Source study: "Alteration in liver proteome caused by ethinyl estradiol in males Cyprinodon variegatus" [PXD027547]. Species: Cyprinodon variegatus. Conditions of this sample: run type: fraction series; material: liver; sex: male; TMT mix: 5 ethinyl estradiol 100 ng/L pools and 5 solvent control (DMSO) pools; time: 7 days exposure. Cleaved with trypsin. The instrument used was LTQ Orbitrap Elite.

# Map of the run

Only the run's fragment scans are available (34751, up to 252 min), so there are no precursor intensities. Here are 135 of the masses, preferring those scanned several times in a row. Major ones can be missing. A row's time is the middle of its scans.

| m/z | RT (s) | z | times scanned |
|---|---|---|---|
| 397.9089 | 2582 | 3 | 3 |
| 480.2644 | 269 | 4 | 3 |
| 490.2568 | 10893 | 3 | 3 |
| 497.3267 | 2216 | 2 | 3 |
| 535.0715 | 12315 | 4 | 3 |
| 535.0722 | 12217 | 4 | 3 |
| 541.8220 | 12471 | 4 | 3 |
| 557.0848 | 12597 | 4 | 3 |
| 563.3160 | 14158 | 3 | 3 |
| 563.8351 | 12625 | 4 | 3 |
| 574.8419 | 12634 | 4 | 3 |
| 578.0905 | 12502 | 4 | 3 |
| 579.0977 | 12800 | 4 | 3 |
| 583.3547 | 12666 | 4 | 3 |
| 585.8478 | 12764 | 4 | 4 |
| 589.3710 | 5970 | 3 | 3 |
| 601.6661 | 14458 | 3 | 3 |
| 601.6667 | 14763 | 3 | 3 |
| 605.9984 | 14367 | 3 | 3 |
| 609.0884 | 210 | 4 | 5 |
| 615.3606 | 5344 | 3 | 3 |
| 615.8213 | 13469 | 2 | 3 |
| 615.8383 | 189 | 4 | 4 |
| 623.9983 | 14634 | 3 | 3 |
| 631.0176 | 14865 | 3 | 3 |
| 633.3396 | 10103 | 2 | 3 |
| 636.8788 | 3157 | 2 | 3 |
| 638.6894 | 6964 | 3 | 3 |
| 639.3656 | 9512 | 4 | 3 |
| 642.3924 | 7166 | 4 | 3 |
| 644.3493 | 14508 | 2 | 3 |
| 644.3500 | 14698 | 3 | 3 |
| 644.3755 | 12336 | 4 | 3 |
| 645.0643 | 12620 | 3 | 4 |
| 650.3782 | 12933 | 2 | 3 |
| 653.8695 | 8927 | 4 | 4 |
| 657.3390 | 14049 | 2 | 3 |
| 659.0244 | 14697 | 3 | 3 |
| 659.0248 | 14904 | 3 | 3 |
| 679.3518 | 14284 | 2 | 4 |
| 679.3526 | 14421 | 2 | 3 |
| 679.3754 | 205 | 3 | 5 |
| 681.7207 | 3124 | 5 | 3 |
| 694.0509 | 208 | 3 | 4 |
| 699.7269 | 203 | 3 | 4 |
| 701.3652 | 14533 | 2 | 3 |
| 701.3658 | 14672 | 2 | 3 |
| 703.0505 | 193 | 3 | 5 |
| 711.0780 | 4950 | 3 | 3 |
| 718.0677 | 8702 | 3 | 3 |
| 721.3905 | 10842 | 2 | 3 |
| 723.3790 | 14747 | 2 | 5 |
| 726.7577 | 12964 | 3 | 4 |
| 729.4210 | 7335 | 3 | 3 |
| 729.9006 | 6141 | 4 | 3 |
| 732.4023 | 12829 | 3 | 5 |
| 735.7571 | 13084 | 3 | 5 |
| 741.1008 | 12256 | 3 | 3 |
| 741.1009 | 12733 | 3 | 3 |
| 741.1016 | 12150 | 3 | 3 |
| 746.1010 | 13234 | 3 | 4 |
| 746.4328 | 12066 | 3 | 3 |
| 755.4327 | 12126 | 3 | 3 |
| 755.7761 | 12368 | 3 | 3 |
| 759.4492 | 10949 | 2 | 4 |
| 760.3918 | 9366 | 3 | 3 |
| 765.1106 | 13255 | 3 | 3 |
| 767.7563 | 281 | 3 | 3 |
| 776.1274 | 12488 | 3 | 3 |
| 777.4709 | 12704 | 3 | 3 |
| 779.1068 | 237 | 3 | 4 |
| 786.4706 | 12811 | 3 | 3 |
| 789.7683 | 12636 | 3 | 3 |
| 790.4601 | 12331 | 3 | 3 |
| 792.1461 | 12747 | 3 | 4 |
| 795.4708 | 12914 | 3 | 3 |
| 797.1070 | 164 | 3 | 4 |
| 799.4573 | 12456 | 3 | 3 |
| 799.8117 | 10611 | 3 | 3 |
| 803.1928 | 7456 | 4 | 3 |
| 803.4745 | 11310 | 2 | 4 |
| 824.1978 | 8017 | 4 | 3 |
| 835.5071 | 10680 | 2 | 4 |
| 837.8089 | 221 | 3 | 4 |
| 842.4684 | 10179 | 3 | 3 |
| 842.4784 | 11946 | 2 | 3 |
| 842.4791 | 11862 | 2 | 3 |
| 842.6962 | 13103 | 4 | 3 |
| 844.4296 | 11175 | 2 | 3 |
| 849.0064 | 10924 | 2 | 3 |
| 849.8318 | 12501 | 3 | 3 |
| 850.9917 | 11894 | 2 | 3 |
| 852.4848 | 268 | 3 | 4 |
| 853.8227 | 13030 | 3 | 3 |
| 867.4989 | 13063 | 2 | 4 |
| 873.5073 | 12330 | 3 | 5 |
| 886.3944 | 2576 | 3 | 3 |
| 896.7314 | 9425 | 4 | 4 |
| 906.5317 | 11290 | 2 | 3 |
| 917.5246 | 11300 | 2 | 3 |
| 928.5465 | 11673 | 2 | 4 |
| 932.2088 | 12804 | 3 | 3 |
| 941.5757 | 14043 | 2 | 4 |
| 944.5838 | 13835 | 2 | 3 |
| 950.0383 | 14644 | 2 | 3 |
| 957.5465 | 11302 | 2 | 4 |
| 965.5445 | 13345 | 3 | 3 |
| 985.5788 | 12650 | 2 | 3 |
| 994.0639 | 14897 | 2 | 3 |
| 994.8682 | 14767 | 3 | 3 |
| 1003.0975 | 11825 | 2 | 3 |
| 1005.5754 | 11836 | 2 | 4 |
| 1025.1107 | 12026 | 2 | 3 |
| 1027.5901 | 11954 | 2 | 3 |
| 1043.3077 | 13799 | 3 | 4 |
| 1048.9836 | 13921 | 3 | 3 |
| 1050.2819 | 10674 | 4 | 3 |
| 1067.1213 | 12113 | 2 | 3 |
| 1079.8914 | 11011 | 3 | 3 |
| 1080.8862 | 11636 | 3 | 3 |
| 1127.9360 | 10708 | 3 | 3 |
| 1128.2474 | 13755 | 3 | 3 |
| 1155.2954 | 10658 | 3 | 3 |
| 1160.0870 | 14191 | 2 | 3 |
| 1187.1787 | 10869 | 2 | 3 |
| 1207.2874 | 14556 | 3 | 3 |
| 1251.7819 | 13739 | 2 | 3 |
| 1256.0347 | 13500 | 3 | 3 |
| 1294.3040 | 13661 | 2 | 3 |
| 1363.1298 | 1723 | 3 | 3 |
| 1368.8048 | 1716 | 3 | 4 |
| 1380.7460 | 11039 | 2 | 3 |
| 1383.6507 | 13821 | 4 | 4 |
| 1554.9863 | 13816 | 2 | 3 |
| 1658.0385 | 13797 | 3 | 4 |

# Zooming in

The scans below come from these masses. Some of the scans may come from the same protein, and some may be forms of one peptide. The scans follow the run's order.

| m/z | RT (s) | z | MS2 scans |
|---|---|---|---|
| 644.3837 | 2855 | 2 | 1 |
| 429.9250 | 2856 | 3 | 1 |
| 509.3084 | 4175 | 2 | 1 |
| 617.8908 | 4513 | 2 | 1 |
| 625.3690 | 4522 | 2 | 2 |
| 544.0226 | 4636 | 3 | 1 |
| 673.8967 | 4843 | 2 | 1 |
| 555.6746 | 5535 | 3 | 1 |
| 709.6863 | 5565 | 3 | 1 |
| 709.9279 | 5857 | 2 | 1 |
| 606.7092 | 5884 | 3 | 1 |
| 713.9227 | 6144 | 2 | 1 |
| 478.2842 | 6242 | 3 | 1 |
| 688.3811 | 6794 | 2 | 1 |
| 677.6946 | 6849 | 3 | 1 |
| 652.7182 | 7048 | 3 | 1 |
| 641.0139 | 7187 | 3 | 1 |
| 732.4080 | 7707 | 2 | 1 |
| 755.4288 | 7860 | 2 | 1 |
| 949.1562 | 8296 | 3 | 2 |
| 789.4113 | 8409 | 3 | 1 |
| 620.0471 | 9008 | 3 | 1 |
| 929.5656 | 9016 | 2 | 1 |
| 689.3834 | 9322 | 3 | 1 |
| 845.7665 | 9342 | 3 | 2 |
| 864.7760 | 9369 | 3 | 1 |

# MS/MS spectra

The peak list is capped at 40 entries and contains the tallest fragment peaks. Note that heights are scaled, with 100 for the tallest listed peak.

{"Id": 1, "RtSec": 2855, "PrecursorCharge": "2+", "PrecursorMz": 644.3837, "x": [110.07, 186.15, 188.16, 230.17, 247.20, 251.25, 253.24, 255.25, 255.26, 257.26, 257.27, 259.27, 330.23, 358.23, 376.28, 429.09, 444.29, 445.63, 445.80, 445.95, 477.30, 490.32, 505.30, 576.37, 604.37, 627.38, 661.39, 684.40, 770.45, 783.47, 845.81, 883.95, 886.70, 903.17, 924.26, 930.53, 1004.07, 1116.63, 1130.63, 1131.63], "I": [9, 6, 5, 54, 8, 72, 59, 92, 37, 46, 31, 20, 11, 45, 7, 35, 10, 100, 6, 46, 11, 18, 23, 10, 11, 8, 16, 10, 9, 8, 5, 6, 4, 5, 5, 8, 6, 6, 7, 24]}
Peak identities:
230.17 cleaved tag
358.23 b1
505.30 b2
490.32 y2
661.39 b4
477.30 a2
604.37 b3
330.23 a1
684.40 y4
576.37 a3
110.07 H immonium
627.38 y3
783.47 y5
930.53 y6
376.28 y1
Best match: (+229.16)-QFVGHNK(+229.16)
Probability correct: 0.99
From: Small ribosomal subunit protein RACK1 (A0A3Q2DCN2)

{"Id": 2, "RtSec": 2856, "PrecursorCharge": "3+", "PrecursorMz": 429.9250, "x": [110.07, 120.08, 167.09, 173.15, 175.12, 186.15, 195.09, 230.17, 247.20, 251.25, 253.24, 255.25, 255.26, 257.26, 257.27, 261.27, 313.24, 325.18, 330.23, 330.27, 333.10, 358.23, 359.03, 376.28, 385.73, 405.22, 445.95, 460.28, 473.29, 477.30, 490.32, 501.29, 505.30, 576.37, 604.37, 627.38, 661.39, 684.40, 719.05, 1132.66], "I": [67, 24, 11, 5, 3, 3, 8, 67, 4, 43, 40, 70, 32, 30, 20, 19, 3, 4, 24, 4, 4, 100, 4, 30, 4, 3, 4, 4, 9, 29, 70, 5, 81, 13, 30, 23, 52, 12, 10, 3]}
Same neutral mass as scan 1, in a different charge state and at about the same time. Recurring here: that scan's b1, b2, b3, b4, y1, y2, y3 and y4.
Peak identities:
358.23 b1
505.30 b2
490.32 y2
110.07 H immonium
230.17 cleaved tag
661.39 b4
376.28 y1
604.37 b3
477.30 a2
120.08 F immonium
330.23 a1
627.38 y3
576.37 a3
684.40 y4
167.09 int. GH-28
473.29 y2-17
195.09 int. GH
Best match: (+229.16)-QFVGHNK(+229.16)
Probability correct: 0.99
From: Small ribosomal subunit protein RACK1 (A0A3Q2DCN2)

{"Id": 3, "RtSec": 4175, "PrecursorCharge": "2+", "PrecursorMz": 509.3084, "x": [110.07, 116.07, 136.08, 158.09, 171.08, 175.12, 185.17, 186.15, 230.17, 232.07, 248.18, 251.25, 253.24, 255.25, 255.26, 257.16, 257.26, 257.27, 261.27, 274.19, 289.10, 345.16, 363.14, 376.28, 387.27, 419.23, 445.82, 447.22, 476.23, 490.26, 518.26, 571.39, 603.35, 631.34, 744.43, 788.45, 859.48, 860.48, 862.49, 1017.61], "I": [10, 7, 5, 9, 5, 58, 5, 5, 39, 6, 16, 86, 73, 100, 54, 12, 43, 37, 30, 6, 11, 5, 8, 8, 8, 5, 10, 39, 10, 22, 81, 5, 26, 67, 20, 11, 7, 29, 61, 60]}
Peak identities:
518.26 b3
631.34 b4
1017.61 parent
175.12 y1
447.22 b2
230.17 cleaved tag
603.35 a4
490.26 a3
744.43 b5
257.16 y2-17
158.09 y1-17
387.27 y3
274.19 y2
345.16 int. C(+57.02)AI
419.23 a2
571.39 y5
Best match: (+229.16)-GC(+57.02)AIIVR
Probability correct: 0.98
From: Staphylococcal nuclease domain-containing protein (A0A3Q2CS05)

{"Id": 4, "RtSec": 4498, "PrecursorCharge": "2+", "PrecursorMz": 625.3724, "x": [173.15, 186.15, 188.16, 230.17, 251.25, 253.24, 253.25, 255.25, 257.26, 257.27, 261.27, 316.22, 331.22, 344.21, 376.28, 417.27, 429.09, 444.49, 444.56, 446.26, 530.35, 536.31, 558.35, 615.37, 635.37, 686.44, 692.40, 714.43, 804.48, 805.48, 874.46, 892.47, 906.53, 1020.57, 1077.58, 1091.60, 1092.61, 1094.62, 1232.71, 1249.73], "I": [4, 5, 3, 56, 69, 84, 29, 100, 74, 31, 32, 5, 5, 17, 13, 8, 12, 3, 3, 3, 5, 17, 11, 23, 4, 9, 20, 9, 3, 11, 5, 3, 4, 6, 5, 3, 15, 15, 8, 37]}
Peak identities:
230.17 cleaved tag
1249.73 parent
615.37 b4
692.40 y4
536.31 y2
344.21 b1
376.28 y1
805.48 y5
558.35 b3
686.44 a5
714.43 b5
417.27 a2
530.35 a3
316.22 a1
874.46 b6
906.53 y6
635.37 y3
Best match: (+229.16)-NTLGVC(+57.02)K(+229.16)
Probability correct: 0.99
From: Small ribosomal subunit protein RACK1 (A0A3Q2DCN2)

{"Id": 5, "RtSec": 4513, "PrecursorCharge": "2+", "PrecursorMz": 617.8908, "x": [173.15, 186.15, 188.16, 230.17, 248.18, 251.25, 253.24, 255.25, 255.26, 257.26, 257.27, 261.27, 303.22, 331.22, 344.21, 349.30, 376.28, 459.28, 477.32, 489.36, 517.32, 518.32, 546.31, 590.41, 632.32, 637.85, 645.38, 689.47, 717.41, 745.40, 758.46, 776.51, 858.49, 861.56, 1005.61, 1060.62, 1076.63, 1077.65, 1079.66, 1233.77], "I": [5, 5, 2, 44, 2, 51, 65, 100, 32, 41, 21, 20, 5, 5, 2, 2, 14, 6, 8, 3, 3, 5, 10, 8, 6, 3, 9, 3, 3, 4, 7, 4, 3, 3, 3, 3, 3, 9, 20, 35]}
Peak identities:
230.17 cleaved tag
376.28 y1
546.31 b3
645.38 b4
590.41 y3
477.32 y2
758.46 b5
459.28 b2
331.22 b1
518.32 a3
303.22 a1
776.51 y5
689.47 y4
Best match: (+229.16)-TQSVLTK(+229.16)
Probability correct: 0.90
From: Obg-like ATPase 1 (OLA1, A0A3Q2CCX4)

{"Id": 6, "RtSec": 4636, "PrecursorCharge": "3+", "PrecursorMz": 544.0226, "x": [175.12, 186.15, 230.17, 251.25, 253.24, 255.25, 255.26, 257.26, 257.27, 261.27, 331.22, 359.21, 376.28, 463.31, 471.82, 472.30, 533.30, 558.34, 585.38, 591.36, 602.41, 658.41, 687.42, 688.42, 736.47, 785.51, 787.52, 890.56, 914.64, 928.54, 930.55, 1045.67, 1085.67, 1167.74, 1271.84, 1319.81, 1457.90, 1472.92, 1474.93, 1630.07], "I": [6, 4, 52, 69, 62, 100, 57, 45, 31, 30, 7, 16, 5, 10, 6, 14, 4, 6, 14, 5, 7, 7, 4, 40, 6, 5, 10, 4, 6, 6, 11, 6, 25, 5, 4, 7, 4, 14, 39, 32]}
Peak identities:
230.17 cleaved tag
688.42 y4
359.21 b1
472.30 b2
585.38 b3
463.31 y2
331.22 a1
1045.67 y5
471.82 b4^2+
591.36 y3
376.28 y1
1167.74 b6
1271.84 y7
Best match: (+229.16)-ELLK(+229.16)PQSK(+229.16)
Probability correct: 0.99
From: Peroxisomal trans-2-enoyl-CoA reductase (A0A3Q2D9Y5)

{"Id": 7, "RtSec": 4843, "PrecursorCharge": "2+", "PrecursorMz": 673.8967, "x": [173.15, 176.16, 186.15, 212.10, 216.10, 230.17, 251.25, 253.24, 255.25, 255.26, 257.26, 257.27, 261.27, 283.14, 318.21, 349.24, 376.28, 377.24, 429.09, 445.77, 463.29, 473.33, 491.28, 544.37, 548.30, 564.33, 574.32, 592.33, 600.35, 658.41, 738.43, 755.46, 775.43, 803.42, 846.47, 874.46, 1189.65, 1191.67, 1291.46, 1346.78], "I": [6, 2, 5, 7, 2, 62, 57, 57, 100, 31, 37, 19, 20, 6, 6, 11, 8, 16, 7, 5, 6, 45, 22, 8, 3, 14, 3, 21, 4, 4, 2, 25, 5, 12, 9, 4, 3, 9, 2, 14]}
Peak identities:
230.17 cleaved tag
473.33 y2
755.46 y5
491.28 b2
592.33 b3
377.24 b1
564.33 a3
1346.78 parent
803.42 b5
349.24 a1
846.47 a6
544.37 y3
376.28 y1
283.14 int. PNA
463.29 a2
775.43 a5
874.46 b6
658.41 y4
574.32 b3-18
738.43 y5-17
Best match: (+229.16)-FNTPNAPK(+229.16)
Probability correct: 0.99
From: Obg-like ATPase 1 (OLA1, A0A3Q2CCX4)

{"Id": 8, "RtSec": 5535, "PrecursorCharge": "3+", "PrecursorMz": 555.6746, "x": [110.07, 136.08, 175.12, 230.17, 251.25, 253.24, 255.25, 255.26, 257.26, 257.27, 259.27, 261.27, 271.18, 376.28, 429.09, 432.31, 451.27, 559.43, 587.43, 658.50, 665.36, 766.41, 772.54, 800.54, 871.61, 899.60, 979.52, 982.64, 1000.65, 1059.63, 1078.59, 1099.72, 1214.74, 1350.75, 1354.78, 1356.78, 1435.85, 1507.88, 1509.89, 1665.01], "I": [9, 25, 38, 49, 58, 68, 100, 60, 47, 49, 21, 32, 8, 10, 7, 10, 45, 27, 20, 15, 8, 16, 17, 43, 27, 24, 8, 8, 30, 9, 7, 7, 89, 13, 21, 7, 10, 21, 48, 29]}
Peak identities:
1214.74 b7
230.17 cleaved tag
451.27 y3
800.54 b3
175.12 y1
1000.65 b5
1665.01 parent
871.61 a4
559.43 a1
136.08 Y immonium
899.60 b4
587.43 b1
772.54 a3
766.41 y6
658.50 a2
271.18 y2-17
979.52 y8
665.36 y5
982.64 b5-18
1099.72 b6
1078.59 y9
Best match: (+229.16)-K(+229.16)VNVTVDYIR
Probability correct: 0.99
From: Staphylococcal nuclease domain-containing protein (A0A3Q2CS05)

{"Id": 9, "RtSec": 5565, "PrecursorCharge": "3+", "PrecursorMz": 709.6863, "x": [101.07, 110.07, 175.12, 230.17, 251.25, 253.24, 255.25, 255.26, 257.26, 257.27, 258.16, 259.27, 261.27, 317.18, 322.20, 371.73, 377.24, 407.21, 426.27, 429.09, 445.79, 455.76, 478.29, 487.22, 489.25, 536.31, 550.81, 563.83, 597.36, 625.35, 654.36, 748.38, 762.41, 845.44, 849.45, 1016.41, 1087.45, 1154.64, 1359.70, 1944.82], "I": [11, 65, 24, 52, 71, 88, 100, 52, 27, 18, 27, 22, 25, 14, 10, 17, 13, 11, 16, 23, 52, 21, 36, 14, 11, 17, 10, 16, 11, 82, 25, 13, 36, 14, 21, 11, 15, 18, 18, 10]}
Peak identities:
230.17 cleaved tag
654.36 b4-17
175.12 y1
1359.70 b11
426.27 b2-17
101.07 Q immonium
407.21 y3
550.81 b9^2+
Best match: (+229.16)-GRPMVVSSGMQTMETMR
Probability correct: 0.75
Other possibilities: another sequence or form, 0.25
From: N-acetylneuraminate-9-phosphate synthase (A0A3Q2EFL1), if the peptide is right

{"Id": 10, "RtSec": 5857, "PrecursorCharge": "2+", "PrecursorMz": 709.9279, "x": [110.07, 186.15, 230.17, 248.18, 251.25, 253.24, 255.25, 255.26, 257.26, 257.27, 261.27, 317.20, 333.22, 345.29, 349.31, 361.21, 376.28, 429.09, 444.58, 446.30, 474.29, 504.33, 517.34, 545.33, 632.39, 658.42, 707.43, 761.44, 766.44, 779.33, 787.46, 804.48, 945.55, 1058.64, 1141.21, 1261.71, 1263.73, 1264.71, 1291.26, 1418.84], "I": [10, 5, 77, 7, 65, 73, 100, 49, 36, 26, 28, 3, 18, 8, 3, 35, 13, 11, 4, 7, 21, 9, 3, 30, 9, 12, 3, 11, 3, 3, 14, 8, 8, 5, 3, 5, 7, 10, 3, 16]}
Peak identities:
230.17 cleaved tag
361.21 b1
545.33 b3
474.29 b2
333.22 a1
1418.84 parent
787.46 b5
376.28 y1
658.42 b4
761.44 y4
504.33 y2
632.39 y3
945.55 y6
446.30 a2
1058.64 y7
517.34 a3
Best match: (+229.16)-MIAIEQQK(+229.16)
Probability correct: 0.99
From: Mitochondrial import inner membrane translocase subunit (A0A3Q2DRZ1)

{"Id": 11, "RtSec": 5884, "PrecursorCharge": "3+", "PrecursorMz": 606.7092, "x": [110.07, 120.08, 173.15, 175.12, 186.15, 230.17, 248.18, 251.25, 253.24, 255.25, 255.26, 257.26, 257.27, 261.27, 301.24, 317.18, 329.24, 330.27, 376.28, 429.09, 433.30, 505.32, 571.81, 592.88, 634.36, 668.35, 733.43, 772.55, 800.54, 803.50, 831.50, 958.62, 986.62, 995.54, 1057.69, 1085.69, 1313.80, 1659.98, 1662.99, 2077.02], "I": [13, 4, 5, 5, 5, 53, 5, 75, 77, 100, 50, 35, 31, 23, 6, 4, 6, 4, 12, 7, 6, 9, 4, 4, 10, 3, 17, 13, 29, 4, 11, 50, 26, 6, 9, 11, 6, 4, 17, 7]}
Peak identities:
230.17 cleaved tag
958.62 a4
800.54 b3
986.62 b4
733.43 y4
772.55 a3
376.28 y1
1085.69 b5
634.36 y3
1057.69 a5
505.32 y2
301.24 a1
1313.80 b7
329.24 b1
592.88 b6^2+
Best match: (+229.16)-VK(+229.16)NWVVEEK(+229.16)
Probability correct: 0.99
From: Obg-like ATPase 1 (OLA1, A0A3Q2CCX4)

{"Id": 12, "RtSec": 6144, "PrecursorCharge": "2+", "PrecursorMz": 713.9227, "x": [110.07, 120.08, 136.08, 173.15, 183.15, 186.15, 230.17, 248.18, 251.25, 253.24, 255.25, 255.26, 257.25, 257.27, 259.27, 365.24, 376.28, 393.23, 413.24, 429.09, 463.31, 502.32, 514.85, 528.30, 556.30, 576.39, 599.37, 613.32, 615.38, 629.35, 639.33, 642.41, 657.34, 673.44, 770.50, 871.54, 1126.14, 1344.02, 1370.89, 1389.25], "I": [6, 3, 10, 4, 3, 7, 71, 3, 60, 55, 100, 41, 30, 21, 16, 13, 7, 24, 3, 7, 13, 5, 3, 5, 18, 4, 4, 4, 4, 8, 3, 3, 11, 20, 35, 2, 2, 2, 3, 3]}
Peak identities:
230.17 cleaved tag
770.50 y5
393.23 b1
673.44 y4
556.30 b2
365.24 a1
463.31 y2
657.34 b3
136.08 Y immonium
629.35 a3
376.28 y1
528.30 a2
576.39 y3
639.33 b3-18
871.54 y6
Best match: (+229.16)-YYTPPLSK(+229.16)
Probability correct: 0.99
From: Signal transducer and activator of transcription (A0A3Q2EKZ4)

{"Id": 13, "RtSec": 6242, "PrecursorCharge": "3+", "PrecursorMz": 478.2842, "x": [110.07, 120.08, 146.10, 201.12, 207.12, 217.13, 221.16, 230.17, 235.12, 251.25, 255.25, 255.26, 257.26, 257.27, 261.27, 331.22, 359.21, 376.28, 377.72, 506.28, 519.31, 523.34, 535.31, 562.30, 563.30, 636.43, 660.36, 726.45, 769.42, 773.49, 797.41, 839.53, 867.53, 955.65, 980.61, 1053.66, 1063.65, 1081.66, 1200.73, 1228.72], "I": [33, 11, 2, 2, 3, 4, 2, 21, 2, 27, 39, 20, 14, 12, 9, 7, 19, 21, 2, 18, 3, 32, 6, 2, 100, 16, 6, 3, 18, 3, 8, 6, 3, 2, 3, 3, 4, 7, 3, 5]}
Peak identities:
563.30 b3
110.07 H immonium
523.34 y2
230.17 cleaved tag
376.28 y1
359.21 b1
769.42 a5
506.28 b2
636.43 y3
120.08 F immonium
797.41 b5
331.22 a1
535.31 a3
660.36 b4
207.12 int. PH-28
773.49 y4
235.12 int. PH
Best match: (+229.16)-EFGPHLFK(+229.16)
Probability correct: 0.99
From: Peroxisomal trans-2-enoyl-CoA reductase (A0A3Q2D9Y5)
Probably co-isolated: (+229.16)-GDRPVILTFHDIGLNHK(+229.16) [z=5] - b6 867.53, b7 980.61, b8 1081.66, b9 1228.72

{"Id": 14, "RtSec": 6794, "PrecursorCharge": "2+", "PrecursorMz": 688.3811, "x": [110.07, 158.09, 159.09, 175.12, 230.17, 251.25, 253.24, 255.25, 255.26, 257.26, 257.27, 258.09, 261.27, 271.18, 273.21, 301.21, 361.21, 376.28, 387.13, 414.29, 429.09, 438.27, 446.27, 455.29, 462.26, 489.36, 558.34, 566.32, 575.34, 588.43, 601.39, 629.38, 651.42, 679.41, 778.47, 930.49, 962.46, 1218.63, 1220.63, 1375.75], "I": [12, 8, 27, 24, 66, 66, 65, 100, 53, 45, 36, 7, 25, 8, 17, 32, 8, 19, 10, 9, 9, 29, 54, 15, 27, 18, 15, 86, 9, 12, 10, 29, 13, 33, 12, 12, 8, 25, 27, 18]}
Peak identities:
230.17 cleaved tag
446.27 y4
301.21 b1
629.38 b5
159.09 W immonium
175.12 y1
1375.75 parent
273.21 a1
558.34 b4
930.49 b7
601.39 a5
414.29 b2
962.46 y9
158.09 y1-17
271.18 y2-17
Best match: (+229.16)-ALSGAWDGTLR
Probability correct: 0.99
From: Small ribosomal subunit protein RACK1 (A0A3Q2DCN2)

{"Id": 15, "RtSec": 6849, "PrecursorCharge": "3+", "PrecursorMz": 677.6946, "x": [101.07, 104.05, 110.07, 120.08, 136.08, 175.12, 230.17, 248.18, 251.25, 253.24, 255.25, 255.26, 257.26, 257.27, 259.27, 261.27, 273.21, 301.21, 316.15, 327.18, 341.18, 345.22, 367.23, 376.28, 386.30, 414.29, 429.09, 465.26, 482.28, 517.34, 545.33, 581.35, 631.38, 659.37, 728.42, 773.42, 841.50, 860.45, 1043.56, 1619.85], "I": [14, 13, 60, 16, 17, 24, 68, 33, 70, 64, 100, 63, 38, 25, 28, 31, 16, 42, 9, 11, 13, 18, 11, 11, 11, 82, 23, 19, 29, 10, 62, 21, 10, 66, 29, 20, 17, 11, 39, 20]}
Peak identities:
414.29 b2
230.17 cleaved tag
659.37 b4
545.33 b3
110.07 H immonium
301.21 b1
1043.56 y9
728.42 y6
482.28 y4
175.12 y1
581.35 y5
773.42 b5
465.26 y4-17
345.22 y3
841.50 y7
273.21 a1
120.08 F immonium
101.07 Q immonium
104.05 M immonium
386.30 a2
860.45 b6
631.38 a4
517.34 a3
316.15 int. SDL
Best match: (+229.16)-ALMNNSQSDLFVHGLR
Probability correct: 0.99
From: Enoyl CoA hydratase domain containing 2 (A0A3Q2DEJ4)

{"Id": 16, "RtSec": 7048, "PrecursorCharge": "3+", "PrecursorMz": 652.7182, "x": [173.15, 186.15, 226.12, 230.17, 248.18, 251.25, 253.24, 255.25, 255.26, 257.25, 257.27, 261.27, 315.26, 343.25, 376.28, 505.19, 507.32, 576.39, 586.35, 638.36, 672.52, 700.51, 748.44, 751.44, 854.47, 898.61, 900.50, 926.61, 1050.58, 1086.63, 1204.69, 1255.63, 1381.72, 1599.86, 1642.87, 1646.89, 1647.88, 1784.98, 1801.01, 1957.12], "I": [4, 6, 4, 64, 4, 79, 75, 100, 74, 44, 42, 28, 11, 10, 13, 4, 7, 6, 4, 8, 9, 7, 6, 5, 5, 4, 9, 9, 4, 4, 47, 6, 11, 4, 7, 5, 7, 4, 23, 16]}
Peak identities:
230.17 cleaved tag
1204.69 b6
376.28 y1
315.26 a1
343.25 b1
926.61 b4
672.52 a2
638.36 y3
507.32 y2
700.51 b2
1255.63 y8
751.44 y4
898.61 a4
Best match: (+229.16)-LK(+229.16)PEYDIMMK(+229.16) with an M+1 precursor
Probability correct: 0.99
From: Obg-like ATPase 1 (OLA1, A0A3Q2CCX4)

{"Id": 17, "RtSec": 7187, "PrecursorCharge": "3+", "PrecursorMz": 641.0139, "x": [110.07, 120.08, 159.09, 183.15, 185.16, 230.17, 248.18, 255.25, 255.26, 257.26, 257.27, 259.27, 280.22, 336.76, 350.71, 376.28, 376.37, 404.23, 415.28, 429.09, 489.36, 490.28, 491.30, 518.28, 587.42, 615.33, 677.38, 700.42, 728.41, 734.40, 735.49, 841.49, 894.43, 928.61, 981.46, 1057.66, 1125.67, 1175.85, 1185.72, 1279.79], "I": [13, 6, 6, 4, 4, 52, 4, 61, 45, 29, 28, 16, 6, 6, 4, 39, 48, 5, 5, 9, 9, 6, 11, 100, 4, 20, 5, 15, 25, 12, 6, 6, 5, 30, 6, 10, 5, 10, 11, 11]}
Peak identities:
518.28 b3
230.17 cleaved tag
376.28 y1
728.41 b5
615.33 b4
700.42 a5
734.40 y4
491.30 y2
841.49 b6
981.46 y6
490.28 a3
159.09 W immonium
894.43 y5
677.38 y3
404.23 b2
Best match: (+229.16)-SSNPIIVSC(+57.02)GWDK(+229.16)
Probability correct: 0.99
From: Small ribosomal subunit protein RACK1 (A0A3Q2DCN2)

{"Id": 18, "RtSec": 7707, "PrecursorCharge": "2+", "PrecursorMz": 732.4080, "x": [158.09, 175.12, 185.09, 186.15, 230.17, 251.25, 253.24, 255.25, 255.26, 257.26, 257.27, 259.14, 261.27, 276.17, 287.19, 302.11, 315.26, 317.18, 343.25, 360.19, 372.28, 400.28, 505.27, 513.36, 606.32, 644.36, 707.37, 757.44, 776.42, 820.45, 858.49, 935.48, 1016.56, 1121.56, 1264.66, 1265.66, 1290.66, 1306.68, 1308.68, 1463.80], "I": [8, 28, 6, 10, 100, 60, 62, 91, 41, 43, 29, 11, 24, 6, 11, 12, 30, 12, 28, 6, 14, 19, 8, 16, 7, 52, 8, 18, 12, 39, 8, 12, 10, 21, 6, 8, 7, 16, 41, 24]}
Peak identities:
230.17 cleaved tag
644.36 b3
820.45 y8
315.26 a1
175.12 y1
343.25 b1
1463.80 parent
1121.56 y10
757.44 b4
935.48 y9
259.14 y2-17
1016.56 b7
858.49 b5
505.27 y5
158.09 y1-17
707.37 y7
606.32 y6
276.17 y2
360.19 y3-17
Best match: (+229.16)-LWDLTTGATTR
Probability correct: 0.99
From: Small ribosomal subunit protein RACK1 (A0A3Q2DCN2)

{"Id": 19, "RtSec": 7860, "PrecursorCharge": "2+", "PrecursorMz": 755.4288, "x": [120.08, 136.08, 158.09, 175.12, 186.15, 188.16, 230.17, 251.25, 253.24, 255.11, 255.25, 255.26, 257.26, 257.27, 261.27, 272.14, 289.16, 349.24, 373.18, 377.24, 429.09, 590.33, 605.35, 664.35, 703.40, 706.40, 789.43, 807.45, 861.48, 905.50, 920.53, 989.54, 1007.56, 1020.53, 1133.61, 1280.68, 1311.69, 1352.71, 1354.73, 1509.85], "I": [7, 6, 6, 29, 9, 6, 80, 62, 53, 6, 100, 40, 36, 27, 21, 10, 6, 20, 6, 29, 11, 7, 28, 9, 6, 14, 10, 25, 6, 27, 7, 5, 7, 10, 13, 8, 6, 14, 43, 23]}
Peak identities:
230.17 cleaved tag
175.12 y1
377.24 b1
605.35 b3
905.50 y8
807.45 b5
1509.85 parent
349.24 a1
706.40 b4
1133.61 y10
272.14 y2-17
789.43 b5-18
1020.53 y9
1007.56 b7
120.08 F immonium
920.53 b6
590.33 y5
158.09 y1-17
373.18 y3-17
289.16 y2
703.40 y6
989.54 b7-18
Best match: (+229.16)-FIDTTLSITNR
Probability correct: 0.99
From: Mitochondrial import inner membrane translocase subunit (A0A3Q2DRZ1)

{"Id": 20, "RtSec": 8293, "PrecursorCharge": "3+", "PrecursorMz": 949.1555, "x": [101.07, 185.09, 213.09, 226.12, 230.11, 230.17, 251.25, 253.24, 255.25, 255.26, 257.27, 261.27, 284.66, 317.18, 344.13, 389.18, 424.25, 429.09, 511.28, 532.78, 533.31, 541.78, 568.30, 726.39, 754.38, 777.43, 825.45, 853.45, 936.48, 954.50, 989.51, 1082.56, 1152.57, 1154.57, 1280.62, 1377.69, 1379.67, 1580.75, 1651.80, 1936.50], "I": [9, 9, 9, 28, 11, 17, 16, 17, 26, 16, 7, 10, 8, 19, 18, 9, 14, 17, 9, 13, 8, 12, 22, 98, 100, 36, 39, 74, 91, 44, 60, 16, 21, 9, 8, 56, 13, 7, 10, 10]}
Peak identities:
754.38 b5
726.39 a5
936.48 b7-18
853.45 b6
989.51 y9
1377.69 y12
954.50 b7
825.45 a6
777.43 y7
226.12 int. PQ
568.30 b4
1152.57 y10
344.13 int. PDM
230.17 cleaved tag
1082.56 b8
424.25 b2
532.78 b8-18^2+
541.78 b8^2+
230.11 int. TQ
213.09 int. PD
185.09 int. PD-28
511.28 b3
389.18 int. PQY
101.07 Q immonium
1280.62 y11
284.66 b4^2+
533.31 y5
Best match: (+229.16)-GHSGWVTQIATTPQYPDMILSASR
Probability correct: 0.99
From: Small ribosomal subunit protein RACK1 (A0A3Q2DCN2)

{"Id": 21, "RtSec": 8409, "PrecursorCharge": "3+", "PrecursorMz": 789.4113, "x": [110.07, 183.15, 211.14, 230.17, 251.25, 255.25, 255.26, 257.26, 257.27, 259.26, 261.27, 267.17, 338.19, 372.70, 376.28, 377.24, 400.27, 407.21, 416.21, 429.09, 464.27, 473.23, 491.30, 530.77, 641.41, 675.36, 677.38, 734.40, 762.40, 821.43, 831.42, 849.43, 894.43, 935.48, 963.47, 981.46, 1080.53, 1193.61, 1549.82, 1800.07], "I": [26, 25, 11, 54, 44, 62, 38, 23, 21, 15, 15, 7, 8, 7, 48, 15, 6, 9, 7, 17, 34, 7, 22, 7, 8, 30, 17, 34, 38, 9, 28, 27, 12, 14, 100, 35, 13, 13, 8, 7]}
Against scan 17, the neutral mass is about 445.19 Da heavier. Recurring here: scan 17's y1, y2, y3, y4, y5 and y6. Moved by the same mass: that scan's b2 to 849.43 (b6 here), b3 to 963.47 (b7 here).
Peak identities:
963.47 b7
230.17 cleaved tag
376.28 y1
762.40 b5
981.46 y6
464.27 b2
734.40 y4
675.36 b4
831.42 b6-18
849.43 b6
183.15 int. PI-28
491.30 y2
677.38 y3
377.24 b1
935.48 a7
1080.53 y7
1193.61 y8
894.43 y5
211.14 int. PI
821.43 a6
Best match: (+229.16)-FSPNSSNPIIVSC(+57.02)GWDK(+229.16)
Probability correct: 0.99
From: Small ribosomal subunit protein RACK1 (A0A3Q2DCN2)

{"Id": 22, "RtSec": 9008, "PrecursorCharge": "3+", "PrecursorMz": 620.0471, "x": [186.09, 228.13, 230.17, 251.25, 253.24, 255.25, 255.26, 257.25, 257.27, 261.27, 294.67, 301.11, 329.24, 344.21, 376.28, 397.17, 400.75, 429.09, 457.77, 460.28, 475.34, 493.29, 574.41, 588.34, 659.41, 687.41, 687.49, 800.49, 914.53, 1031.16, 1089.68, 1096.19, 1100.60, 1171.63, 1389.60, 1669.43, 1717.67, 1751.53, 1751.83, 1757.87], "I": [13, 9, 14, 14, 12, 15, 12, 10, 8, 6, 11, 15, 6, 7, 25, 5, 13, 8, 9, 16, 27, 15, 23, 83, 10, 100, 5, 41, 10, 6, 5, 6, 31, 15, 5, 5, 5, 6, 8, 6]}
Peak identities:
687.41 b4
588.34 b3
800.49 b5
1100.60 b8
475.34 y2
376.28 y1
574.41 y3
460.28 b2
1171.63 b9
301.11 int. NAD
230.17 cleaved tag
186.09 int. NA
659.41 a4
914.53 b6
228.13 int. QV
329.24 b1
687.49 y4
Best match: (+229.16)-VMQVINADALVVK(+229.16)
Probability correct: 0.99
From: Staphylococcal nuclease domain-containing protein (A0A3Q2CS05)

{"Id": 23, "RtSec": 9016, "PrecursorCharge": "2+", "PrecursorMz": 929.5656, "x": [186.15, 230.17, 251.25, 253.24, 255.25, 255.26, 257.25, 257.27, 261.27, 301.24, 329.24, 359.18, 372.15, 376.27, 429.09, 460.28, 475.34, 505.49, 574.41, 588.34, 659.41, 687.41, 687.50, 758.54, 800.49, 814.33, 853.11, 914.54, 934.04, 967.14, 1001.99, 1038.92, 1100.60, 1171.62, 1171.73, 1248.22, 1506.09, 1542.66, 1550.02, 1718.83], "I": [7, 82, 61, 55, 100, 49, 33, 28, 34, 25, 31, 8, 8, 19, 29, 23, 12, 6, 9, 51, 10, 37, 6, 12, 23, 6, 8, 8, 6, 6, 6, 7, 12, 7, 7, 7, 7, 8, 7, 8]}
The same neutral mass as scan 22, in a different charge state and at about the same time. Shared peaks include that scan's b5, b6, b8, b9, y1, y2, y3 and y4.
Peak identities:
230.17 cleaved tag
588.34 b3
687.41 b4
329.24 b1
301.24 a1
800.49 b5
460.28 b2
376.27 y1
475.34 y2
758.54 y5
1100.60 b8
659.41 a4
574.41 y3
359.18 int. MQV
372.15 int. NADA
914.54 b6
1171.62 b9
1171.73 y9
687.50 y4
Best match: (+229.16)-VMQVINADALVVK(+229.16)
Probability correct: 0.99
From: Staphylococcal nuclease domain-containing protein (A0A3Q2CS05)

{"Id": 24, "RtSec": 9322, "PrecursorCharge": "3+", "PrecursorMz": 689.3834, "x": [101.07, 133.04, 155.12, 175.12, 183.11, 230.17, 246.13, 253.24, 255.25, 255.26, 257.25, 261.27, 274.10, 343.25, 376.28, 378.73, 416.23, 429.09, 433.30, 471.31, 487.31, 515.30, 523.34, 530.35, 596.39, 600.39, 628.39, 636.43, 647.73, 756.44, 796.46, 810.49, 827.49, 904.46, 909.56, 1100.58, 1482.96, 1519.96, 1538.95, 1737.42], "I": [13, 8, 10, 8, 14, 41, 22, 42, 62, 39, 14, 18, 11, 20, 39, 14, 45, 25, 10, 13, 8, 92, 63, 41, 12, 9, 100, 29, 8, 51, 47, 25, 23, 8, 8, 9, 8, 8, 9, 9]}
Peak identities:
628.39 b4
515.30 b3
523.34 y2
756.44 b5
796.46 y4
416.23 b2
230.17 cleaved tag
376.28 y1
636.43 y3
827.49 b6
101.07 Q immonium
274.10 int. TGD
1100.58 b9
600.39 a4
133.04 C(cam) immonium
487.31 a3
Best match: (+229.16)-ADVIQATGDAVC(+57.02)IFK(+229.16)
Probability correct: 0.99
From: FACT complex subunit SSRP1 (A0A3Q2EFS2)

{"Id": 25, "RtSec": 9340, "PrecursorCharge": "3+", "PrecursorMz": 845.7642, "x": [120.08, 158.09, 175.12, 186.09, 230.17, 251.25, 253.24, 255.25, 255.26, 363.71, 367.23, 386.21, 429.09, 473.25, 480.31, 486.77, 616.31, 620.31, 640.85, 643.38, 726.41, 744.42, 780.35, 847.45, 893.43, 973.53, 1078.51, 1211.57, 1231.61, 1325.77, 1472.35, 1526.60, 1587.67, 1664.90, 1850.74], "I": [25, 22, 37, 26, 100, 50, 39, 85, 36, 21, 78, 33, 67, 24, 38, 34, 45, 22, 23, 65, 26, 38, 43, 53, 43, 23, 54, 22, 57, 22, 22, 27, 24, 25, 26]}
Peak identities:
230.17 cleaved tag
367.23 b1
643.38 b3
1231.61 b9
1078.51 y9
616.31 b9^2+
780.35 y6
893.43 y7
480.31 b2
744.42 b4
175.12 y1
486.77 b6^2+
386.21 y3
726.41 b4-18
186.09 int. NA
120.08 F immonium
473.25 y4
620.31 y5
158.09 y1-17
363.71 b4-18^2+
Best match: (+229.16)-HLYTLDSGDIINALC(+57.02)FSPNR
Probability correct: 0.99
From: Small ribosomal subunit protein RACK1 (A0A3Q2DCN2)

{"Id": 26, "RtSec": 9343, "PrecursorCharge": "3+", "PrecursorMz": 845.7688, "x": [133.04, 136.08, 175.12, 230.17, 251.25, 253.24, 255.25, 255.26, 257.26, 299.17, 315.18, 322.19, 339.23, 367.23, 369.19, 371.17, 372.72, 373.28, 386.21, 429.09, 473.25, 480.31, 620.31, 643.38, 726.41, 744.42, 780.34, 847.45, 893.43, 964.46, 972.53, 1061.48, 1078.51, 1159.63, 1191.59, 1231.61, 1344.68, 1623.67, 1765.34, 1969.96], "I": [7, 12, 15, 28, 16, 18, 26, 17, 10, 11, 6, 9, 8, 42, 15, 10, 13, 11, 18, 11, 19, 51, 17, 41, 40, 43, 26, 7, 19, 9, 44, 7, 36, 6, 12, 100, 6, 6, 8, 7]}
Same precursor as scan 25 and at about the same time. The peaks in common include that scan's b9, y1, y3, y4, y5, y6, y7 and y9.
Peak identities:
1231.61 b9
480.31 b2
972.53 b6
744.42 b4
367.23 b1
643.38 b3
726.41 b4-18
1078.51 y9
230.17 cleaved tag
780.34 y6
893.43 y7
473.25 y4
386.21 y3
620.31 y5
175.12 y1
369.19 y3-17
372.72 b4^2+
136.08 Y immonium
1191.59 y10
299.17 int. INA
964.46 y8
322.19 b3^2+
339.23 a1
1061.48 y9-17
133.04 C(cam) immonium
Best match: (+229.16)-HLYTLDSGDIINALC(+57.02)FSPNR
Probability correct: 0.99
From: Small ribosomal subunit protein RACK1 (A0A3Q2DCN2)

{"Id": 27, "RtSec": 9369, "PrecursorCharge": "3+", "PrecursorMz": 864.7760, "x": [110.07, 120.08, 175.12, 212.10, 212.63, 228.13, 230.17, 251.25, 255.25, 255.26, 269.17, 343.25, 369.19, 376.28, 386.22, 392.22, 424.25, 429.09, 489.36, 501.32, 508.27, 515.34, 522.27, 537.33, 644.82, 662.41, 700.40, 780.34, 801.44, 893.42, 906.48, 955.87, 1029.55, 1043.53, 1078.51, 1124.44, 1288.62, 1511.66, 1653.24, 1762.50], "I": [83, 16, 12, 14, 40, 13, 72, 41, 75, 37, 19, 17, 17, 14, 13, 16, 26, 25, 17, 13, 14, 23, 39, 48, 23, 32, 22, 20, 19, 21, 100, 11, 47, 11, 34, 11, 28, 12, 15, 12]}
Compared with scan 26, this peptide measures about 57.02 Da heavier. Recurring here: scan 26's y1, y3, y6, y7 and y9. Moved by the same mass: that scan's b1 to 424.25, b2 to 537.33, b3 to 700.40, b4 to 801.44, b6 to 1029.55.
Peak identities:
110.07 H immonium
230.17 cleaved tag
537.33 b2
1029.55 b6
212.63 b1^2+
1078.51 y9
1288.62 b9
424.25 b1
644.82 b9^2+
700.40 b3
893.42 y7
780.34 y6
269.17 b2^2+
801.44 b4
369.19 y3-17
120.08 F immonium
392.22 b4-18^2+
212.10 int. PN
386.22 y3
228.13 int. IN
175.12 y1
Best match: (+229.16)-H(+57.02)LYTLDSGDIINALC(+57.02)FSPNR
Probability correct: 0.90
From: Small ribosomal subunit protein RACK1 (A0A3Q2DCN2)

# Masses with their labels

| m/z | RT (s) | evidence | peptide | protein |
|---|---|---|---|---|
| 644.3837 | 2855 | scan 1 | (+229.16)-QFVGHNK(+229.16) | Small ribosomal subunit protein RACK1 (A0A3Q2DCN2) |
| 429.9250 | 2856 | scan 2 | (+229.16)-QFVGHNK(+229.16) | Small ribosomal subunit protein RACK1 (A0A3Q2DCN2) |
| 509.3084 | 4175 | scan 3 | (+229.16)-GC(+57.02)AIIVR | Staphylococcal nuclease domain-containing protein (A0A3Q2CS05) |
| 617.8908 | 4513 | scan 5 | (+229.16)-TQSVLTK(+229.16) | OLA1 |
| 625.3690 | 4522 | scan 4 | (+229.16)-NTLGVC(+57.02)K(+229.16) | Small ribosomal subunit protein RACK1 (A0A3Q2DCN2) |
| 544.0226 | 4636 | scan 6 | (+229.16)-ELLK(+229.16)PQSK(+229.16) | Peroxisomal trans-2-enoyl-CoA reductase (A0A3Q2D9Y5) |
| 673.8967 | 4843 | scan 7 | (+229.16)-FNTPNAPK(+229.16) | OLA1 |
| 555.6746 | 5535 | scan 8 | (+229.16)-K(+229.16)VNVTVDYIR | Staphylococcal nuclease domain-containing protein (A0A3Q2CS05) |
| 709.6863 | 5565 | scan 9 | (+229.16)-GRPMVVSSGMQTMETMR (uncertain) | N-acetylneuraminate-9-phosphate synthase (A0A3Q2EFL1), if the peptide is right |
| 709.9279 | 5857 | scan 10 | (+229.16)-MIAIEQQK(+229.16) | Mitochondrial import inner membrane translocase subunit (A0A3Q2DRZ1) |
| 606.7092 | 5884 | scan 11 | (+229.16)-VK(+229.16)NWVVEEK(+229.16) | OLA1 |
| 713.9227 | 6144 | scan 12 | (+229.16)-YYTPPLSK(+229.16) | Signal transducer and activator of transcription (A0A3Q2EKZ4) |
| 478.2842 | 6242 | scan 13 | (+229.16)-EFGPHLFK(+229.16) | Peroxisomal trans-2-enoyl-CoA reductase (A0A3Q2D9Y5) |
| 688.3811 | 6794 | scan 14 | (+229.16)-ALSGAWDGTLR | Small ribosomal subunit protein RACK1 (A0A3Q2DCN2) |
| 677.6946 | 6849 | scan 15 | (+229.16)-ALMNNSQSDLFVHGLR | Enoyl CoA hydratase domain containing 2 (A0A3Q2DEJ4) |
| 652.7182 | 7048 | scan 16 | (+229.16)-LK(+229.16)PEYDIMMK(+229.16) with an M+1 precursor | OLA1 |
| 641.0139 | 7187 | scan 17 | (+229.16)-SSNPIIVSC(+57.02)GWDK(+229.16) | Small ribosomal subunit protein RACK1 (A0A3Q2DCN2) |
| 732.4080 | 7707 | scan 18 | (+229.16)-LWDLTTGATTR | Small ribosomal subunit protein RACK1 (A0A3Q2DCN2) |
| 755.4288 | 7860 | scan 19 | (+229.16)-FIDTTLSITNR | Mitochondrial import inner membrane translocase subunit (A0A3Q2DRZ1) |
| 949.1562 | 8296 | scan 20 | (+229.16)-GHSGWVTQIATTPQYPDMILSASR | Small ribosomal subunit protein RACK1 (A0A3Q2DCN2) |
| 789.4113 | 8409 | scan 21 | (+229.16)-FSPNSSNPIIVSC(+57.02)GWDK(+229.16) | Small ribosomal subunit protein RACK1 (A0A3Q2DCN2) |
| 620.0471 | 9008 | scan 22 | (+229.16)-VMQVINADALVVK(+229.16) | Staphylococcal nuclease domain-containing protein (A0A3Q2CS05) |
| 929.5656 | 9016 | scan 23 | (+229.16)-VMQVINADALVVK(+229.16) | Staphylococcal nuclease domain-containing protein (A0A3Q2CS05) |
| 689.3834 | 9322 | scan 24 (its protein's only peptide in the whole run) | (+229.16)-ADVIQATGDAVC(+57.02)IFK(+229.16) | FACT complex subunit SSRP1 (A0A3Q2EFS2) (rests on one peptide) |
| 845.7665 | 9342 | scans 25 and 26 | (+229.16)-HLYTLDSGDIINALC(+57.02)FSPNR | Small ribosomal subunit protein RACK1 (A0A3Q2DCN2) |
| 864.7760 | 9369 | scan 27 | (+229.16)-H(+57.02)LYTLDSGDIINALC(+57.02)FSPNR | Small ribosomal subunit protein RACK1 (A0A3Q2DCN2) |

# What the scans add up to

- Scans 1, 2, 4, 14, 17, 18, 20, 21, 25, 26 and 27: 8 peptides of Small ribosomal subunit protein RACK1 (A0A3Q2DCN2). These scans cover residues 13-36, 78-106, 133-139, 156-172 and 226-245 of its 317 residues.
- Scans 3, 8, 22 and 23: 3 peptides of Staphylococcal nuclease domain-containing protein (A0A3Q2CS05). These scans cover residues 29-35, 347-359 and 415-424 of its 911 residues.
- Scans 5, 7, 11 and 16: 4 peptides of Obg-like ATPase 1 (OLA1, A0A3Q2CCX4). These scans cover residues 178-196, 287-293 and 386-393 of its 395 residues.
- Scans 6 and 13: 2 peptides of Peroxisomal trans-2-enoyl-CoA reductase (A0A3Q2D9Y5). These scans cover residues 156-163 and 235-242 of its 243 residues.
- Scans 10 and 19: 2 peptides of Mitochondrial import inner membrane translocase subunit (A0A3Q2DRZ1). These scans cover residues 21-28 and 69-79 of its 89 residues.